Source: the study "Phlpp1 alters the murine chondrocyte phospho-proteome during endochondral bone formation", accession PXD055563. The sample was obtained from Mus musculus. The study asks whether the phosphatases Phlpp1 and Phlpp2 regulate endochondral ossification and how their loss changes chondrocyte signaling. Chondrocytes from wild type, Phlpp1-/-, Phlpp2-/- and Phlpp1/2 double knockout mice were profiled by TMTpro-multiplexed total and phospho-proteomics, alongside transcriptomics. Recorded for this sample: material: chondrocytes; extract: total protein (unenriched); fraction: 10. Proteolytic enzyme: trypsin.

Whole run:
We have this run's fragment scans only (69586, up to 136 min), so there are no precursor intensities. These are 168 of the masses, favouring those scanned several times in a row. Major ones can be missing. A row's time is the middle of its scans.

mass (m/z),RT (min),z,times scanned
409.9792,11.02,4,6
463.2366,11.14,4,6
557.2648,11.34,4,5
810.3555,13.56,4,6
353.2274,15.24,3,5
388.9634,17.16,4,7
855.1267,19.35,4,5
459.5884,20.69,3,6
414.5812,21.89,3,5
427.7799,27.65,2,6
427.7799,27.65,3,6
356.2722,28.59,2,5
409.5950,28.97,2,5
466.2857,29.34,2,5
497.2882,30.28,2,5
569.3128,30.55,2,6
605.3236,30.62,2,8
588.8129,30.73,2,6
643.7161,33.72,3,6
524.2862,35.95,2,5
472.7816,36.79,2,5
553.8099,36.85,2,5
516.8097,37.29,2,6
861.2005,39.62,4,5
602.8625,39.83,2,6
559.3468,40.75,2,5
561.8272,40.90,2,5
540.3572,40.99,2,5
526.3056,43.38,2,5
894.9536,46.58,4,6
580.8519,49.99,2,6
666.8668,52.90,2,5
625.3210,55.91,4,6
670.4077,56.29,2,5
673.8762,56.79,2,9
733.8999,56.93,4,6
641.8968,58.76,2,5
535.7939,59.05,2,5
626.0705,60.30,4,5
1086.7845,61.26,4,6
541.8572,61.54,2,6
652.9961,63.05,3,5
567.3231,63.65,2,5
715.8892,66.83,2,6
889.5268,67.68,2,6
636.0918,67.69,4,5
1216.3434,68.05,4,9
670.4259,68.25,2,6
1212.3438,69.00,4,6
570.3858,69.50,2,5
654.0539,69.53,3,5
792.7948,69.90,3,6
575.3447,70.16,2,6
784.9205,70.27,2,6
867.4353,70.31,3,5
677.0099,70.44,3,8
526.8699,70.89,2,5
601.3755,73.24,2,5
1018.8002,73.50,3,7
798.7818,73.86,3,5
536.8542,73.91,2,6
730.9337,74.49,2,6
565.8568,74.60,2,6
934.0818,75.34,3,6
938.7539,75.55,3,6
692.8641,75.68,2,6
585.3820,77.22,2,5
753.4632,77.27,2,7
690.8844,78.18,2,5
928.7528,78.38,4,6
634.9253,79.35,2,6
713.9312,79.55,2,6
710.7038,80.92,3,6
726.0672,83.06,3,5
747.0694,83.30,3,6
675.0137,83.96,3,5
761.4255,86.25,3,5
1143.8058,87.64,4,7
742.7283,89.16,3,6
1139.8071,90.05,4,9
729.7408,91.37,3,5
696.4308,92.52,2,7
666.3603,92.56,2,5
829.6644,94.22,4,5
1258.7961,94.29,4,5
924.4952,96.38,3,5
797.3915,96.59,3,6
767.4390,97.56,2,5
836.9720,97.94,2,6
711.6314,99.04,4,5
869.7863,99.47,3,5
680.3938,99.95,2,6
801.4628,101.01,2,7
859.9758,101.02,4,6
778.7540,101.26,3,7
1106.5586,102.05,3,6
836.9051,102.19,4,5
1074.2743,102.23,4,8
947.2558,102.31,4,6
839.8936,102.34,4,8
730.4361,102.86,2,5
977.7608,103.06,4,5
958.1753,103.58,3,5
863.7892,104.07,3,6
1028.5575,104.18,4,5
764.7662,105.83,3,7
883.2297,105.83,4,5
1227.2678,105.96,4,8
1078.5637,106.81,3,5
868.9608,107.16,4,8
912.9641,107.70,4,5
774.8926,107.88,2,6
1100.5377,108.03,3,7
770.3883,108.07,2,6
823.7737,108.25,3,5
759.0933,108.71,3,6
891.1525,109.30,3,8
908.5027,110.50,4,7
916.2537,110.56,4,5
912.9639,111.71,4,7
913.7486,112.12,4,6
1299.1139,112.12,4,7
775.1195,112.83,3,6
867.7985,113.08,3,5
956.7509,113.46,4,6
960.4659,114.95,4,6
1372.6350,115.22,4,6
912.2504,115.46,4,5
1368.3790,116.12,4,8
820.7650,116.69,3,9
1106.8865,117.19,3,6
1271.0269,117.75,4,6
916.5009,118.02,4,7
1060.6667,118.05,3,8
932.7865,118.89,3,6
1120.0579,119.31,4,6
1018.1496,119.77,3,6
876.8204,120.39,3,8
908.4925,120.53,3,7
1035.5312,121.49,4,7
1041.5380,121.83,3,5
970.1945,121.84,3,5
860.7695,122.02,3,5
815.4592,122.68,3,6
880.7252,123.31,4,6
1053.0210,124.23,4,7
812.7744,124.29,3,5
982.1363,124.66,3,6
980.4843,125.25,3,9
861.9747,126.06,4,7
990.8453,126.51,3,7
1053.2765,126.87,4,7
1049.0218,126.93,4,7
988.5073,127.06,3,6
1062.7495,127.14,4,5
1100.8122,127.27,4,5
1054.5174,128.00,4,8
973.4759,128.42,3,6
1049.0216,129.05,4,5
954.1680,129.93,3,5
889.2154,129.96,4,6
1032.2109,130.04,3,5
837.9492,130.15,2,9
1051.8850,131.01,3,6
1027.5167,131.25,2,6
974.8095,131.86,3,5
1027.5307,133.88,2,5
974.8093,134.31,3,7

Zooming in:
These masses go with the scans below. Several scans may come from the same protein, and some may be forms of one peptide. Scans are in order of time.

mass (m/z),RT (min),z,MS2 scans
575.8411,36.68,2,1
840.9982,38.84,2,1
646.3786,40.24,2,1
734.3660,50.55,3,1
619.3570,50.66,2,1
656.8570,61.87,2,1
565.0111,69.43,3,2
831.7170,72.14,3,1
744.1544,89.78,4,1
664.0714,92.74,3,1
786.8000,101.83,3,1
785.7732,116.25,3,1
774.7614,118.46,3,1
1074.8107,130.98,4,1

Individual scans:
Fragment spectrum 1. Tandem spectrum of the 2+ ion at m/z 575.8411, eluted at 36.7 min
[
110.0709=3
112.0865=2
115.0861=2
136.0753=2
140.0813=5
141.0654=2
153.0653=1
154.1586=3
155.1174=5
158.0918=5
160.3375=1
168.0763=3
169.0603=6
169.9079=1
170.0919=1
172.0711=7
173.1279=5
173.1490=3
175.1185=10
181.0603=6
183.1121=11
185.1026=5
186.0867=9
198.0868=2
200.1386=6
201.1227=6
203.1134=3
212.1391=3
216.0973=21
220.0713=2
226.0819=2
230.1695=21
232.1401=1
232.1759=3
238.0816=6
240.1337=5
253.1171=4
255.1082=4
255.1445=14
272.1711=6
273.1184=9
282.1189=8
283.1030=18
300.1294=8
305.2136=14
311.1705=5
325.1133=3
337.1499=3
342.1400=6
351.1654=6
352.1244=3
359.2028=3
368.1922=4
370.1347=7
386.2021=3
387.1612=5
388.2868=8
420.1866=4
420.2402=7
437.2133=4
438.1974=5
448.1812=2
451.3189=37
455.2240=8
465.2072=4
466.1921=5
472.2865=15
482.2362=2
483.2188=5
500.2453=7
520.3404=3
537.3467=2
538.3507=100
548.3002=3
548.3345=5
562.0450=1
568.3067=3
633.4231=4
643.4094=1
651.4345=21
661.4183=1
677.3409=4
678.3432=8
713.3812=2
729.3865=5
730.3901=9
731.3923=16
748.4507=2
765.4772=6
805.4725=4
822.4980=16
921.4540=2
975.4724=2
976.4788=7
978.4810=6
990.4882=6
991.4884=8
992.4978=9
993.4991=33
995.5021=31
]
Fragment matches:
mz,ion
451.3189,y1 +K[TMTpro]
538.3507,y2 +S
651.4345,y3 +I
765.4772,y4 +N
822.4980,y5 +G
201.1227,b2 +IS
386.2021,b4 +QG
500.2453,b5 +N
520.3404,y2-H2O
633.4231,y3-H2O
748.4507,y4-NH3
805.4725,y5-NH3
183.1121,b2-H2O
311.1705,b3-H2O
368.1922,b4-H2O
482.2362,b5-H2O
483.2188,b5-NH3
173.1279,a2
255.1082,internal SQG-H2O
273.1184,internal SQG
300.1294,internal QGN
387.1612,internal SQGN
305.2136,whole tag
Plausible peptides:
1) ISQGNISK[TMTpro] (prob. 99%)
From: Signal recognition particle subunit SRP72 (Srp72, F8VQC1)

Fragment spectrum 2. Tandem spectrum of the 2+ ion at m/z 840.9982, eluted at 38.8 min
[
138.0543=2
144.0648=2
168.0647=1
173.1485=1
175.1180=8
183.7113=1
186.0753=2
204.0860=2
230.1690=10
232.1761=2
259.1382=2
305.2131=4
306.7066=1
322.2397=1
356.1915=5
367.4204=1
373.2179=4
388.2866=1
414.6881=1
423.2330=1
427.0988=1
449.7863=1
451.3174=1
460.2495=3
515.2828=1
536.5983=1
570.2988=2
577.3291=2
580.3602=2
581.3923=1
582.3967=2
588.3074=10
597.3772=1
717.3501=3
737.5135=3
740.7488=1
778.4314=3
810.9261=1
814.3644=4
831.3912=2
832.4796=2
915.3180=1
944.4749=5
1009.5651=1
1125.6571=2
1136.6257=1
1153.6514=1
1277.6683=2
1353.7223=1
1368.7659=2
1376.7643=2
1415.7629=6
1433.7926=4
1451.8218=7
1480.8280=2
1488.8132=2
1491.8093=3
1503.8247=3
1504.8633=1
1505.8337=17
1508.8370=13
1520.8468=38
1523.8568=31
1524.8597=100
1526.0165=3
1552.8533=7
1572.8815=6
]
Fragment matches:
mz,ion
175.1180,y1 +R
373.2179,y3 +PT
460.2495,y4 +S
588.3074,y5 +Q
717.3501,y6 +E
831.3912,y7 +N
944.4749,y8 +L
737.5135,b1 +[TMTpro]-K[TMTpro]
259.1382,y2-NH3
356.1915,y3-NH3
570.2988,y5-H2O
814.3644,y7-NH3
832.4796,prec-NH3^2
305.2131,whole tag
Plausible peptides:
1) [TMTpro]-K[TMTpro]LNEQSPTR (prob. 90%)
From: Vesicle-trafficking protein SEC22b (Sec22b, O08547)

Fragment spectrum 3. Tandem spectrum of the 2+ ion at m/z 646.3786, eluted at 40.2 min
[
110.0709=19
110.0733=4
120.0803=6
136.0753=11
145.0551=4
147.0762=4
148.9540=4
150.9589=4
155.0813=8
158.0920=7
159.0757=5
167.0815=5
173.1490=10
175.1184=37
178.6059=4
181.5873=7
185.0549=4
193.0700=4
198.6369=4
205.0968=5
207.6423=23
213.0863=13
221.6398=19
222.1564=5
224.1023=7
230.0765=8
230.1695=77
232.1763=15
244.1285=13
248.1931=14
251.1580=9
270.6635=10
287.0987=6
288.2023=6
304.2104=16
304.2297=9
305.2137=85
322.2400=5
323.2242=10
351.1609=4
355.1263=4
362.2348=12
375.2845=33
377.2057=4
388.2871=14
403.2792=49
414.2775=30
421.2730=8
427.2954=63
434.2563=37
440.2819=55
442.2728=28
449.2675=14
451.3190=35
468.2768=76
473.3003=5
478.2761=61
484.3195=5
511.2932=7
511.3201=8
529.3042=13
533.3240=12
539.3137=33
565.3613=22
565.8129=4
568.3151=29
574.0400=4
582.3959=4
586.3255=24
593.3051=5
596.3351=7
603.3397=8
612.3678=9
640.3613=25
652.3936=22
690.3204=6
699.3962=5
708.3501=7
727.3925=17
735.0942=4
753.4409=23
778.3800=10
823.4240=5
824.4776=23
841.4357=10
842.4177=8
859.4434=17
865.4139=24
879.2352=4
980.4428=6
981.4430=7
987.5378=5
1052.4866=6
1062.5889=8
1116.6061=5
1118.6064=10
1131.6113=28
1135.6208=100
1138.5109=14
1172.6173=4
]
Fragment matches: -
Plausible peptides: no peptide assigned

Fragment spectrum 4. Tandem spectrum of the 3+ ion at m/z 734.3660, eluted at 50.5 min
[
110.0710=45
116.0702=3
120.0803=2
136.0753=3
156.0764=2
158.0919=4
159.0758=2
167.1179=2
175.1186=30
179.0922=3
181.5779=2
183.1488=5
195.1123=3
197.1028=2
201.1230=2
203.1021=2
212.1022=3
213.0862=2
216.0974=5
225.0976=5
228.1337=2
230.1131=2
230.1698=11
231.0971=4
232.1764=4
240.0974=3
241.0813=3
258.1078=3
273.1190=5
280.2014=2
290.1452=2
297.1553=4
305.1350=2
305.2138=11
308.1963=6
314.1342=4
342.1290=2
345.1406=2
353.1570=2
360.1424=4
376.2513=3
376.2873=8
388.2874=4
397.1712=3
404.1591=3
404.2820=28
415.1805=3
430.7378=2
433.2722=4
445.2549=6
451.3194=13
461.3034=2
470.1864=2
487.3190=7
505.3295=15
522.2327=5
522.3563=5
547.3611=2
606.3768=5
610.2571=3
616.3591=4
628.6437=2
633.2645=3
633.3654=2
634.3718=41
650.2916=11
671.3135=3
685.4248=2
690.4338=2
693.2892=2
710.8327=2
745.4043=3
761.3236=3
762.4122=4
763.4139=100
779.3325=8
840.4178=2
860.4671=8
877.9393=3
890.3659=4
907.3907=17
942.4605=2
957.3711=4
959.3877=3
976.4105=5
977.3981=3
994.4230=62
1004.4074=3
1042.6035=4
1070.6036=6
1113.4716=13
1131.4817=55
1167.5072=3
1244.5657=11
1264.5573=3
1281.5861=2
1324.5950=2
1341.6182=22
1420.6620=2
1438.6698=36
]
Fragment matches:
mz,ion
175.1186,y1 +R
290.1452,y2 +D
522.2327,y4 +TM
650.2916,y5 +Q
779.3325,y6 +E
907.3907,y7 +Q
994.4230,y8 +S
1131.4817,y9 +H
1244.5657,y10 +I
1341.6182,y11 +P
671.3135,y11^2
1438.6698,y12 +P
404.2820,b1 +[TMTpro]-V
505.3295,b2 +T
634.3718,b3 +E
763.4139,b4 +E
860.4671,b5 +P
1070.6036,b7 +PI
158.0919,y1-NH3
273.1190,y2-NH3
404.1591,y3-NH3
633.2645,y5-NH3
761.3236,y6-H2O
890.3659,y7-NH3
976.4105,y8-H2O
977.3981,y8-NH3
1113.4716,y9-H2O
1324.5950,y11-NH3
1420.6620,y12-H2O
710.8327,y12-H2O^2
487.3190,b2-H2O
616.3591,b3-H2O
745.4043,b4-H2O
376.2873,a1
606.3768,a3
1042.6035,a7
167.1179,internal PP-CO
195.1123,internal PP
197.1028,internal HS-CO
203.1021,internal TE-CO
212.1022,internal QT-H2O
213.0862,internal TE-H2O
216.0974,internal SQ
225.0976,internal HS
230.1131,internal QT
231.0971,internal TE
240.0974,internal QE-H2O
258.1078,internal QE
308.1963,internal PPI
342.1290,internal TEE-H2O
345.1406,internal SQE
353.1570,internal HSQ
360.1424,internal TEE
445.2549,internal PPIH
110.0710,imm(H)
305.2138,whole tag
Plausible peptides:
1) [TMTpro]-VTEEPPIHSQEQTMDR (prob. 99%)
From: Diphthine methyltransferase (Dph7, Q9CYU6)

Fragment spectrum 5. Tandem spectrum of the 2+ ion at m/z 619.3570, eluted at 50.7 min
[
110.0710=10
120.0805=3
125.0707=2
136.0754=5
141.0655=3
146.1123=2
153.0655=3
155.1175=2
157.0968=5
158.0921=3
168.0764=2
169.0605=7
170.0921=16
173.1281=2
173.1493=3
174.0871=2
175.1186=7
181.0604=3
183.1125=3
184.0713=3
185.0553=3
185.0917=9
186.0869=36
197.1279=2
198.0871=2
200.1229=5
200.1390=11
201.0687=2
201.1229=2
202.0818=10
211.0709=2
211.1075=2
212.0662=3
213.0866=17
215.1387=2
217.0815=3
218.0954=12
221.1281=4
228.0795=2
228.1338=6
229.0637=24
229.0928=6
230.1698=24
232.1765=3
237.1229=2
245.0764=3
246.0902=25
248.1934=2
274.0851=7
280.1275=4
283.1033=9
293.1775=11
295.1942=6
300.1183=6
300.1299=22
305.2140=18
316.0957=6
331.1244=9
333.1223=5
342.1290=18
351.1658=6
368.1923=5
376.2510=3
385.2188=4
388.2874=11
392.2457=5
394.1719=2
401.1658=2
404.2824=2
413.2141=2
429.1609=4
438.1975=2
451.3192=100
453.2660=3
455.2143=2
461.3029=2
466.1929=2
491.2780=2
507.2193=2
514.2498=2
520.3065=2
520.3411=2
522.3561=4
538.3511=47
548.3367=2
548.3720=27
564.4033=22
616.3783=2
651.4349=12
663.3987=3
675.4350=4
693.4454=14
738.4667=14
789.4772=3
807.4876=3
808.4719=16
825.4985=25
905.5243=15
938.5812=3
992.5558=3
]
Fragment matches:
mz,ion
451.3192,y1 +K[TMTpro]
538.3511,y2 +S
651.4349,y3 +L
738.4667,y4 +S
825.4985,y5 +S
938.5812,y6 +L
186.0869,b2 +AN
300.1299,b3 +N
413.2141,b4 +L
520.3411,y2-H2O
807.4876,y5-H2O
808.4719,y5-NH3
168.0764,b2-H2O
169.0605,b2-NH3
283.1033,b3-NH3
158.0921,a2
385.2188,a4
305.2140,whole tag
Plausible peptides:
1) ANNLSSLSK[TMTpro] (prob. 99%)
From: Vesicle-trafficking protein SEC22b (Sec22b, O08547)

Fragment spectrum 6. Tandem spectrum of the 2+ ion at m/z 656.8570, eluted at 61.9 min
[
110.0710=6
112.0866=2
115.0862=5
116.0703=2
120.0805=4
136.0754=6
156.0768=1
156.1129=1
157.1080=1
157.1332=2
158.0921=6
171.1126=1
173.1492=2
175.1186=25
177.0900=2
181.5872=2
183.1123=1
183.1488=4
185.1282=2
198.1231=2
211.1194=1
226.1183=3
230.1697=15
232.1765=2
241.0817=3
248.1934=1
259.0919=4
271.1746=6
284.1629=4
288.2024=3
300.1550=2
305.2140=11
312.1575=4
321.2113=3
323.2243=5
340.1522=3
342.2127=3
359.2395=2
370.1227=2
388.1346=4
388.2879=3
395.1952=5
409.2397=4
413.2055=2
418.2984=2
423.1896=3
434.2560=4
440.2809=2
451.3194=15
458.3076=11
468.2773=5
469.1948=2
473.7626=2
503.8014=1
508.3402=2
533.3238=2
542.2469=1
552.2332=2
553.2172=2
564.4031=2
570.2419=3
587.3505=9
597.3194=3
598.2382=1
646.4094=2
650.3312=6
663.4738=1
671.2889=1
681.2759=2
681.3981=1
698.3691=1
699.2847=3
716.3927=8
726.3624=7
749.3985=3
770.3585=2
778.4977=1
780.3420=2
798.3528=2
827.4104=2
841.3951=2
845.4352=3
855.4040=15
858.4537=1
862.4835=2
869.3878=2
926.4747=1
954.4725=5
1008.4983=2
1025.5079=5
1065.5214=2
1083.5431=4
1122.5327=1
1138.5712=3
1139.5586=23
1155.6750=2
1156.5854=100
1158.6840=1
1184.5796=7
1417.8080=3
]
Fragment matches:
mz,ion
175.1186,y1 +R
288.2024,y2 +L
359.2395,y3 +A
458.3076,y4 +V
587.3505,y5 +E
716.3927,y6 +E
845.4352,y7 +E
468.2773,b1 +[TMTpro]-Y
597.3194,b2 +E
726.3624,b3 +E
855.4040,b4 +E
954.4725,b5 +V
1025.5079,b6 +A
157.1080,y1-H2O
158.0921,y1-NH3
271.1746,y2-NH3
342.2127,y3-NH3
440.2809,a1
698.3691,a3
827.4104,a4
926.4747,a5
300.1550,internal EVA
370.1227,internal EEE-H2O
388.1346,internal EEE
112.0866,imm(R-NH3)
136.0754,imm(Y)
305.2140,whole tag
Plausible peptides:
1) [TMTpro]-YEEEVALR (prob. 99%)
From: Keratin, type II cuticular Hb5 (Krt85, Q9Z2T6) (or a close relative), a common contaminant

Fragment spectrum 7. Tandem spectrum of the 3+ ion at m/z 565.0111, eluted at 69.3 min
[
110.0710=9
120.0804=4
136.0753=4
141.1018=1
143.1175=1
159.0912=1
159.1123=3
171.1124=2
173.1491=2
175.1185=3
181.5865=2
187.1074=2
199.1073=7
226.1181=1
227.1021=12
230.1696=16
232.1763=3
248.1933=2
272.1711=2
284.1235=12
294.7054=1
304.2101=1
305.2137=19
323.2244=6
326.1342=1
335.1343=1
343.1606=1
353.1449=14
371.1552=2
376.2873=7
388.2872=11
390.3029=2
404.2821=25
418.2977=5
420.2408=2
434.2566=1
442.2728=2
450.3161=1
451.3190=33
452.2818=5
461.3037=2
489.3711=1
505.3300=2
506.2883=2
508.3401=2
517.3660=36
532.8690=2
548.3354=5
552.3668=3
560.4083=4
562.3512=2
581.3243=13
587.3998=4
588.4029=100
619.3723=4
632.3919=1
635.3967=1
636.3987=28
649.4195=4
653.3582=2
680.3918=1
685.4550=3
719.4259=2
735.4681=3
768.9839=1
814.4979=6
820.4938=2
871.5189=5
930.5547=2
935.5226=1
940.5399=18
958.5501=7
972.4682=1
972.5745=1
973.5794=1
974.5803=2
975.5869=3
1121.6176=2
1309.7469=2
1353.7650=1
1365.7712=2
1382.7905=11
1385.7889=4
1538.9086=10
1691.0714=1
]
Fragment matches:
mz,ion
451.3190,y1 +K[TMTpro]
636.3987,y3 +AN
735.4681,y4 +V
404.2821,b1 +[TMTpro]-V
517.3660,b2 +L
588.4029,b3 +A
685.4550,b4 +P
814.4979,b5 +E
871.5189,b6 +G
958.5501,b7 +S
548.3354,y2-NH3
619.3723,y3-NH3
940.5399,b7-H2O
376.2873,a1
489.3711,a2
560.4083,a3
930.5547,a7
143.1175,internal VA-CO
159.1123,internal SV-CO
171.1124,internal VA
187.1074,internal SV
199.1073,internal PE-CO
227.1021,internal PE
284.1235,internal PEG
371.1552,internal PEGS
305.2137,whole tag
Plausible peptides:
1) [TMTpro]-VLAPEGSVANK[TMTpro] (prob. 99%)
From: Ras GTPase-activating protein-binding protein 1 (G3bp1, P97855)

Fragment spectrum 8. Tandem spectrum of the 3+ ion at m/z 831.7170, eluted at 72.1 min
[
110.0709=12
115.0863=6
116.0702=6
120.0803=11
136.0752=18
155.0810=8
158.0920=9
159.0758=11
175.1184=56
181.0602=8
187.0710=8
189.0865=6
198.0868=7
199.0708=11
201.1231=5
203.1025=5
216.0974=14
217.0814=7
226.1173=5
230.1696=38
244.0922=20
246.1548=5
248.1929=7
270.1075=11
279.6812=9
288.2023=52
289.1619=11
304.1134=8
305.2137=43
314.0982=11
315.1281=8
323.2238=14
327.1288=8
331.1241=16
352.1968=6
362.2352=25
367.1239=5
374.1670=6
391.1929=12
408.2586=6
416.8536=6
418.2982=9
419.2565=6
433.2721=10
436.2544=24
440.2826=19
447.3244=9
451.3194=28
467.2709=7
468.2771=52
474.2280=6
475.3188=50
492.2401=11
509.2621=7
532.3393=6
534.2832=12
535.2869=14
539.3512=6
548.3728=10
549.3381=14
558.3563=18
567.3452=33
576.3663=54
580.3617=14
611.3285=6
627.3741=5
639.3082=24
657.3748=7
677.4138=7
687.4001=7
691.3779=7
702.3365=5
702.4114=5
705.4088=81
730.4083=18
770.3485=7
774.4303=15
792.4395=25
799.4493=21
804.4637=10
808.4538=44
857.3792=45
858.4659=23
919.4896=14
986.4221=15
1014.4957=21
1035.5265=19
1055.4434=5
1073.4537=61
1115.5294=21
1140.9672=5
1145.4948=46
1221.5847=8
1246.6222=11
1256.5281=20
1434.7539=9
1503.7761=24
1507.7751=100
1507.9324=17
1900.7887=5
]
Fragment matches:
mz,ion
175.1184,y1 +R
391.1929,y3 +SE
492.2401,y4 +T
639.3082,y5 +F
770.3485,y6 +M
857.3792,y7 +S
986.4221,y8 +E
1073.4537,y9 +S
362.2352,b1 +[TMTpro]-G
475.3188,b2 +L
576.3663,b3 +T
705.4088,b4 +E
792.4395,b5 +S
1035.5265,b7 +QD
1221.5847,b9 +AD
158.0920,y1-NH3
374.1670,y3-NH3
474.2280,y4-H2O
1055.4434,y9-H2O
558.3563,b3-H2O
687.4001,b4-H2O
774.4303,b5-H2O
447.3244,a2
548.3728,a3
677.4138,a4
304.1134,internal SES
315.1281,internal QDA
331.1241,internal SQD
120.0803,imm(F)
305.2137,whole tag
Plausible peptides:
1) [TMTpro]-GLTESQDADQASESMFTSER (prob. 99%)
From: 18S rRNA (guanine-N(7))-methyltransferase (Bud23, Q9CY21)

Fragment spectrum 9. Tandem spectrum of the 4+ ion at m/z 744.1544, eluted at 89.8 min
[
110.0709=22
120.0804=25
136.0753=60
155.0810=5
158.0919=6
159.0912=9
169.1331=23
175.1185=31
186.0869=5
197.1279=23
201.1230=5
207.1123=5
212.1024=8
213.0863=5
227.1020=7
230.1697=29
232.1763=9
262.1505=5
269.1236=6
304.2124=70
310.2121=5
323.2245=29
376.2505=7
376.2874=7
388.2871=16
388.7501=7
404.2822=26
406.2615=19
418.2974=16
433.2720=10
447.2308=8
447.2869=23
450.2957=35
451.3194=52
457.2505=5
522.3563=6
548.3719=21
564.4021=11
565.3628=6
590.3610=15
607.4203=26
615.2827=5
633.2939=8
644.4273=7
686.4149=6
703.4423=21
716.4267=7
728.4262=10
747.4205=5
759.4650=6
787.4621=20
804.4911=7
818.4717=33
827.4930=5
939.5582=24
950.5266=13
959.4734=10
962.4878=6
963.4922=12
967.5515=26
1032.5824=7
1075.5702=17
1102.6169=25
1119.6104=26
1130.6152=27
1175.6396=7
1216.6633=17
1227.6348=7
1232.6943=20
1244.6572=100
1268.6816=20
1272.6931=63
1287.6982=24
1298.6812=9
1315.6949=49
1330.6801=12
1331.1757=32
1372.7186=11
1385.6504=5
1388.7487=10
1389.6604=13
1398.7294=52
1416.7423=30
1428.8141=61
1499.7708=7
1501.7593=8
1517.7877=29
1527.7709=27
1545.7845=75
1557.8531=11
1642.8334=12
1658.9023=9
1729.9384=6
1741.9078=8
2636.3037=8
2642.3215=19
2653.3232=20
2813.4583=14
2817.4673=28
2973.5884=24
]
Fragment matches:
mz,ion
175.1185,y1 +R
607.4203,y2 +K[TMTpro]
304.2124,y2^2
1032.5824,y5 +FYD
1119.6104,y6 +S
1232.6943,y7 +I
1428.8141,y9 +PV
1557.8531,y10 +E
1658.9023,y11 +T
1729.9384,y12 +A
703.4423,b3 +[TMTpro]-RLE
804.4911,b4 +T
967.5515,b5 +Y
1130.6152,b6 +Y
1244.6572,b7 +N
1315.6949,b8 +A
1416.7423,b9 +T
1545.7845,b10 +E
1642.8334,b11 +P
1741.9078,b12 +V
158.0919,y1-NH3
686.4149,b3-NH3
787.4621,b4-NH3
950.5266,b5-NH3
1227.6348,b7-NH3
1398.7294,b9-H2O
1527.7709,b10-H2O
939.5582,a5
1102.6169,a6
1216.6633,a7
1287.6982,a8
1388.7487,a9
1517.7877,a10
2973.5884,prec
169.1331,internal PV-CO
186.0869,internal NA
197.1279,internal PV
201.1230,internal IS
227.1020,internal EP
310.2121,internal PVI
120.0804,imm(F)
136.0753,imm(Y)
Plausible peptides:
1) [TMTpro]-RLETYYNATEPVISFYDK[TMTpro]R (prob. 99%)
From: Adenylate kinase isoenzyme 1 (Ak1, Q9R0Y5)

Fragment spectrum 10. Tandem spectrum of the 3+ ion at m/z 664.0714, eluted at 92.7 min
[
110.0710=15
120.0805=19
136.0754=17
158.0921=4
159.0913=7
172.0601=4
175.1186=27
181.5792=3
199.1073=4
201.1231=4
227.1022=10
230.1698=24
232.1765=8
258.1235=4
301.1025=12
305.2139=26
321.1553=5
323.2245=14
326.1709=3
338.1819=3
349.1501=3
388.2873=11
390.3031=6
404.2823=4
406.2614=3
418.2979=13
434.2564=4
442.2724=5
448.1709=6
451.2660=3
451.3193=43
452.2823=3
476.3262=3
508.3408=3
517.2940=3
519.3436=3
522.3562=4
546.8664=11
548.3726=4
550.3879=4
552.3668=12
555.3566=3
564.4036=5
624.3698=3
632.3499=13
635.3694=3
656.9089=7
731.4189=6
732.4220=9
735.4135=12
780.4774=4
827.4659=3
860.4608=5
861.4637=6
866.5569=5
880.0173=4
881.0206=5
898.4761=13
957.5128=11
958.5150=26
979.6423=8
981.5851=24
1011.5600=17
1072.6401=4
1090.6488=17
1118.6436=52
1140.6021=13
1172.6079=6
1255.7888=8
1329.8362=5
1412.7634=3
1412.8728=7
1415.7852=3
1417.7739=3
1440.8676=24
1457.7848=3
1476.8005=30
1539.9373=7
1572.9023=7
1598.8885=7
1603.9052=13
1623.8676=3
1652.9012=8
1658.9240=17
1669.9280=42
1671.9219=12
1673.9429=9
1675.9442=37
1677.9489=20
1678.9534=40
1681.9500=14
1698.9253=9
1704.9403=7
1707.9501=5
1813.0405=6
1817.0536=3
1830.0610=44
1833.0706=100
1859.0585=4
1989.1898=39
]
Fragment matches:
mz,ion
175.1186,y1 +R
338.1819,y2 +Y
451.2660,y3 +L
735.4135,y6 +GQV
898.4761,y7 +Y
1011.5600,y8 +L
1140.6021,y9 +E
1572.9023,y10 +K[TMTpro]
418.2979,b1 +[TMTpro]-L
979.6423,b3 +K[TMTpro]E
546.8664,b4^2 +L
1255.7888,b5 +Y
656.9089,b6^2 +G
1440.8676,b7 +Q
1539.9373,b8 +V
158.0921,y1-NH3
321.1553,y2-NH3
390.3031,a1
1412.8728,a7
136.0754,imm(Y)
305.2139,whole tag
Plausible peptides:
1) [TMTpro]-LK[TMTpro]ELYGQVLYR (prob. 99%)
From: Signal recognition particle subunit SRP72 (Srp72, F8VQC1)

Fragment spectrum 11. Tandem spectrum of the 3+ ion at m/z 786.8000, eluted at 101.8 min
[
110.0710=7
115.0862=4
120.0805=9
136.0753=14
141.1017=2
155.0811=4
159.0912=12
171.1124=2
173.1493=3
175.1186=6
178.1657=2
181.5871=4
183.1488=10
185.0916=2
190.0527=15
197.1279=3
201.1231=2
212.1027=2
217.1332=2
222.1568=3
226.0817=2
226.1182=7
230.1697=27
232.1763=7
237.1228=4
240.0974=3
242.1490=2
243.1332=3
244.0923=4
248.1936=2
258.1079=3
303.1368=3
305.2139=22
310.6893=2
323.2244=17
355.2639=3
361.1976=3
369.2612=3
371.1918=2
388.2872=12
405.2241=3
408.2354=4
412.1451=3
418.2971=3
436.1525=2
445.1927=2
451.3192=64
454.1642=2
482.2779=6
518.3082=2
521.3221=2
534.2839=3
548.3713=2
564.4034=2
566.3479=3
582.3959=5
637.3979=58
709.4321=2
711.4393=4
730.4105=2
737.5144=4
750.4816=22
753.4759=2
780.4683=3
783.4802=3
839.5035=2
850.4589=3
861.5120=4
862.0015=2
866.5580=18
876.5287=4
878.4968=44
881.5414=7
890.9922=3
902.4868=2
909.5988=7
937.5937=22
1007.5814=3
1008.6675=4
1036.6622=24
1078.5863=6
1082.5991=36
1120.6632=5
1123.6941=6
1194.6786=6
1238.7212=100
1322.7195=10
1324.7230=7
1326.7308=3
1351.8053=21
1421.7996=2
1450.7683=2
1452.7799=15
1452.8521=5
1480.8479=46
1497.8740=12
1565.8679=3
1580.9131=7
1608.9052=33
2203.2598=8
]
Fragment matches:
mz,ion
451.3192,y1 +K[TMTpro]
637.3979,y2 +W
750.4816,y3 +L
1007.5814,y5 +EQ
1120.6632,y6 +L
1322.7195,y8 +SD
1421.7996,y9 +V
737.5144,b1 +[TMTpro]-K[TMTpro]
369.2612,b1^2
866.5580,b2 +E
937.5937,b3 +A
1036.6622,b4 +V
1123.6941,b5 +S
1238.7212,b6 +D
1351.8053,b7 +L
1480.8479,b8 +E
1608.9052,b9 +Q
310.6893,y2-NH3^2
909.5988,a3
1008.6675,a4
1452.8521,a8
1580.9131,a9
171.1124,internal AV
240.0974,internal EQ-H2O
242.1490,internal QL
243.1332,internal LE
258.1079,internal EQ
371.1918,internal LEQ
445.1927,internal SDLE
159.0912,imm(W)
305.2139,whole tag
Plausible peptides:
1) [TMTpro]-K[TMTpro]EAVSDLEQLWK[TMTpro] (prob. 99%)
From: Signal recognition particle subunit SRP72 (Srp72, F8VQC1)

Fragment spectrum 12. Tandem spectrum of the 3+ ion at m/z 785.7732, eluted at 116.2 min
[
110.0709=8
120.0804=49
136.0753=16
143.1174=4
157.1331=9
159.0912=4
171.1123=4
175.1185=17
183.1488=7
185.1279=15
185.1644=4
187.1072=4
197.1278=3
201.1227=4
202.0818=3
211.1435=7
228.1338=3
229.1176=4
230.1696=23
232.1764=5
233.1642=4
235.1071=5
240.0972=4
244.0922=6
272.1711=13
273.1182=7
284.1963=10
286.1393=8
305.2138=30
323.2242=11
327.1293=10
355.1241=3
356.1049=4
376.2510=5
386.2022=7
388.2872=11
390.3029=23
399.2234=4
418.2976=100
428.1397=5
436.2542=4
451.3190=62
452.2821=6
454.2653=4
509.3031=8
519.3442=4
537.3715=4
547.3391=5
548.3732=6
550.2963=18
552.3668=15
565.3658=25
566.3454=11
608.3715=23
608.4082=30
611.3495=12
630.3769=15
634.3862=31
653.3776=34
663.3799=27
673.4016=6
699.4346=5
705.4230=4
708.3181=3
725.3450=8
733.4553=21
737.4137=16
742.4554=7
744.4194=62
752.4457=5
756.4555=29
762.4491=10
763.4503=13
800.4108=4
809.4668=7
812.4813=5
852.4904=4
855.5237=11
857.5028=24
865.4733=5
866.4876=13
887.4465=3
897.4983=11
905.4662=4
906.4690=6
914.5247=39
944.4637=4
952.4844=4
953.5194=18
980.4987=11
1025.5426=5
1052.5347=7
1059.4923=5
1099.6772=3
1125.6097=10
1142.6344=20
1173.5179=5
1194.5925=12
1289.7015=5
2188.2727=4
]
Fragment matches:
mz,ion
451.3190,y1 +K[TMTpro]
566.3454,y2 +D
653.3776,y3 +S
752.4457,y4 +V
809.4668,y5 +G
866.4876,y6 +G
953.5194,y7 +S
418.2976,b1 +[TMTpro]-I
630.3769,b3 +PD
744.4194,b4 +N
857.5028,b5 +L
914.5247,b6 +G
1142.6344,b8 +LD
1289.7015,b9 +F
897.4983,b6-NH3
1125.6097,b8-NH3
390.3029,a1
143.1174,internal LG-CO
171.1123,internal LG
187.1072,internal VS
201.1227,internal IS
202.0818,internal SGG
228.1338,internal NL
229.1176,internal LD
284.1963,internal LGL
286.1393,internal GLD
327.1293,internal PDN
399.2234,internal LGLD
120.0804,imm(F)
305.2138,whole tag
Plausible peptides:
1) [TMTpro]-IPDNLGLDFISGGVSDK[TMTpro] (prob. 99%)
From: Histone-lysine N-methyltransferase, H3 lysine-36 specific (Nsd1, O88491)

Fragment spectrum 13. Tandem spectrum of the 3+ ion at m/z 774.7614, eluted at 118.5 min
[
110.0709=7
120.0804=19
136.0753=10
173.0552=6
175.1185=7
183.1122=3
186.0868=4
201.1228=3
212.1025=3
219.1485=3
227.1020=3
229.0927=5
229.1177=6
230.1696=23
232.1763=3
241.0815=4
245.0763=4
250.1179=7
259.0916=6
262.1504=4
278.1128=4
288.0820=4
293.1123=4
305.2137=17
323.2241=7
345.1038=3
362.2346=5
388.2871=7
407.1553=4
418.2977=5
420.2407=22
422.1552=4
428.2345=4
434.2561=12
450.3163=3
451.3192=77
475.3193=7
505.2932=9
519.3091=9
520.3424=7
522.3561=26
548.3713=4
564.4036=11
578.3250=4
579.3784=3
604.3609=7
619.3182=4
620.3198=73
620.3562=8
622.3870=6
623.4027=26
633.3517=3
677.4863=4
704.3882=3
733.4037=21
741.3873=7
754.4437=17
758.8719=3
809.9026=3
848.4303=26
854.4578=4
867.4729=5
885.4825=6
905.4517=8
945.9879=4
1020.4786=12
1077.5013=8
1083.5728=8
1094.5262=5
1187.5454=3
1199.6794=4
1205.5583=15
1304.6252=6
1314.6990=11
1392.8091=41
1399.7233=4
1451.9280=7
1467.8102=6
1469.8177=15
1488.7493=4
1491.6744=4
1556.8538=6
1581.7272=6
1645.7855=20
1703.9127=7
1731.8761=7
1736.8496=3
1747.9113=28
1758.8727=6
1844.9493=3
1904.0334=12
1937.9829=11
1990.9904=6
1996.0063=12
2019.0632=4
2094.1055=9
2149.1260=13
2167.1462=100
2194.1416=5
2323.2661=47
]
Fragment matches:
mz,ion
451.3192,y1 +K[TMTpro]
564.4036,y2 +I
677.4863,y3 +L
1199.6794,y7
420.2407,b1 +[TMTpro]-D
519.3091,b2 +V
620.3562,b3 +T
854.4578,b5 +FS
1645.7855,b12
1758.8727,b13 +L
120.0804,imm(F)
305.2137,whole tag
Plausible peptides:
1) [TMTpro]-DVTFSPATIEEELIK[TMTpro] with a sodium ion in place of a proton (+21.982 Da) (unlocalised) (prob. 90%)
From: Mesencephalic astrocyte-derived neurotrophic factor (Manf, Q9CXI5)

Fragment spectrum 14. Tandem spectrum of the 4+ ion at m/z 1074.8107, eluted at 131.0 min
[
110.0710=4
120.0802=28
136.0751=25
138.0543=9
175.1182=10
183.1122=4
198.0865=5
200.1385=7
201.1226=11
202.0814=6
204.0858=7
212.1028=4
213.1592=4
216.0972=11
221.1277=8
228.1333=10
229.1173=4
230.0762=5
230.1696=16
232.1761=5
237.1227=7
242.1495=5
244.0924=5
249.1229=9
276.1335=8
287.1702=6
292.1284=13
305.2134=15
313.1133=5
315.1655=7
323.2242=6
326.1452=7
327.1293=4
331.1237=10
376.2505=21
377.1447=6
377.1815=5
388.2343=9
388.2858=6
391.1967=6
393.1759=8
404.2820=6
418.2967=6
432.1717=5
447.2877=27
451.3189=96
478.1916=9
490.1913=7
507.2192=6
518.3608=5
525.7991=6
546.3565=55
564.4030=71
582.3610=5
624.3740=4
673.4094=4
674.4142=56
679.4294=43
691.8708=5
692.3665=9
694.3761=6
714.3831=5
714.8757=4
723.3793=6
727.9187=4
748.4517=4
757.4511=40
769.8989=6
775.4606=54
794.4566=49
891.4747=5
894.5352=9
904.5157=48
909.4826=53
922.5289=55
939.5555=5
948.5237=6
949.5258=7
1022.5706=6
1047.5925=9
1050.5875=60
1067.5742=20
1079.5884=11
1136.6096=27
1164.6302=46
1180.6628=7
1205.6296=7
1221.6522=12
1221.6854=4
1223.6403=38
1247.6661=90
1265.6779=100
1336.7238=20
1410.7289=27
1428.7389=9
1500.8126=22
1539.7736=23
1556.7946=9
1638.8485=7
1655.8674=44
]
Fragment matches:
mz,ion
451.3189,y1 +K[TMTpro]
564.4030,y2 +I
679.4294,y3 +D
794.4566,y4 +N[Deamidated]
909.4826,y5 +D
1022.5706,y6 +I
1079.5884,y7 +G
1136.6096,y8 +G
1223.6403,y9 +S
1336.7238,y10 +I
376.2505,b1 +[TMTpro]-A
447.2877,b2 +A
546.3565,b3 +V
674.4142,b4 +Q
775.4606,b5 +T
922.5289,b6 +F
1050.5875,b7 +Q
1164.6302,b8 +N
1265.6779,b9 +T
1428.7389,b10 +Y
1556.7946,b11 +Q
1655.8674,b12 +V
891.4747,y5-H2O
1205.6296,y9-H2O
757.4511,b5-H2O
904.5157,b6-H2O
1247.6661,b9-H2O
1410.7289,b10-H2O
1539.7736,b11-NH3
1638.8485,b12-NH3
518.3608,a3
894.5352,a6
183.1122,internal VT-H2O
198.0865,internal NT-H2O
200.1385,internal VQ-CO
201.1226,internal VT
202.0814,internal SGG
213.1592,internal VL
216.0972,internal NT
221.1277,internal TF-CO
228.1333,internal VQ
229.1173,internal ID
230.0762,internal ND
242.1495,internal QI
244.0924,internal DQ
249.1229,internal TF
276.1335,internal FQ
292.1284,internal YQ
313.1133,internal NDT-H2O
315.1655,internal ISGG
331.1237,internal NDT
377.1447,internal FND
377.1815,internal QTF
391.1967,internal YQV
393.1759,internal TYQ
432.1717,internal TSDQ
478.1916,internal TFND
507.2192,internal QNTY
120.0802,imm(F)
136.0751,imm(Y)
305.2134,whole tag
Plausible peptides:
1) [TMTpro]-AAVQTFQNTYQVLAVTFNDTSDQIISGGIDN[Deamidated]DIK[TMTpro] (prob. 99%)
From: U5 small nuclear ribonucleoprotein 40 kDa protein (Snrnp40, Q6PE01)

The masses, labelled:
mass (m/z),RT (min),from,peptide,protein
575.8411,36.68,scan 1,ISQGNISK[TMTpro],Srp72
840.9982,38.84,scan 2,[TMTpro]-K[TMTpro]LNEQSPTR,Sec22b
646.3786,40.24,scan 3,unlabelled,-
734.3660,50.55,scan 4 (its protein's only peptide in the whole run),[TMTpro]-VTEEPPIHSQEQTMDR,Dph7 (rests on one peptide)
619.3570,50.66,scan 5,ANNLSSLSK[TMTpro],Sec22b
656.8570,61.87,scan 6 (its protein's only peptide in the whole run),[TMTpro]-YEEEVALR,"Krt85 (or a close relative), a contaminant (rests on one peptide)"
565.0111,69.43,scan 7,[TMTpro]-VLAPEGSVANK[TMTpro],G3bp1
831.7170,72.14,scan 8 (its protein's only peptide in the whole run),[TMTpro]-GLTESQDADQASESMFTSER,Bud23 (rests on one peptide)
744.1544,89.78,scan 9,[TMTpro]-RLETYYNATEPVISFYDK[TMTpro]R,Ak1
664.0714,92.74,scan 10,[TMTpro]-LK[TMTpro]ELYGQVLYR,Srp72
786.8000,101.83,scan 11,[TMTpro]-K[TMTpro]EAVSDLEQLWK[TMTpro],Srp72
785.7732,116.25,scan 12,[TMTpro]-IPDNLGLDFISGGVSDK[TMTpro],Nsd1
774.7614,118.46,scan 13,"[TMTpro]-DVTFSPATIEEELIK[TMTpro] and a sodium ion in place of a proton (+21.982 Da), position not fixed by the fragments",Manf
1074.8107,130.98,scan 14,[TMTpro]-AAVQTFQNTYQVLAVTFNDTSDQIISGGIDN[Deamidated]DIK[TMTpro],Snrnp40

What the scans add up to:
- Scans 1, 10 and 11: 3 peptides of Signal recognition particle subunit SRP72 (Srp72, F8VQC1). These scans cover residues 111-121, 384-391 and 464-475 of its 671 residues.
- Scans 2 and 5: 2 peptides of Vesicle-trafficking protein SEC22b (Sec22b, O08547). These scans cover residues 43-51 and 170-178 of its 215 residues.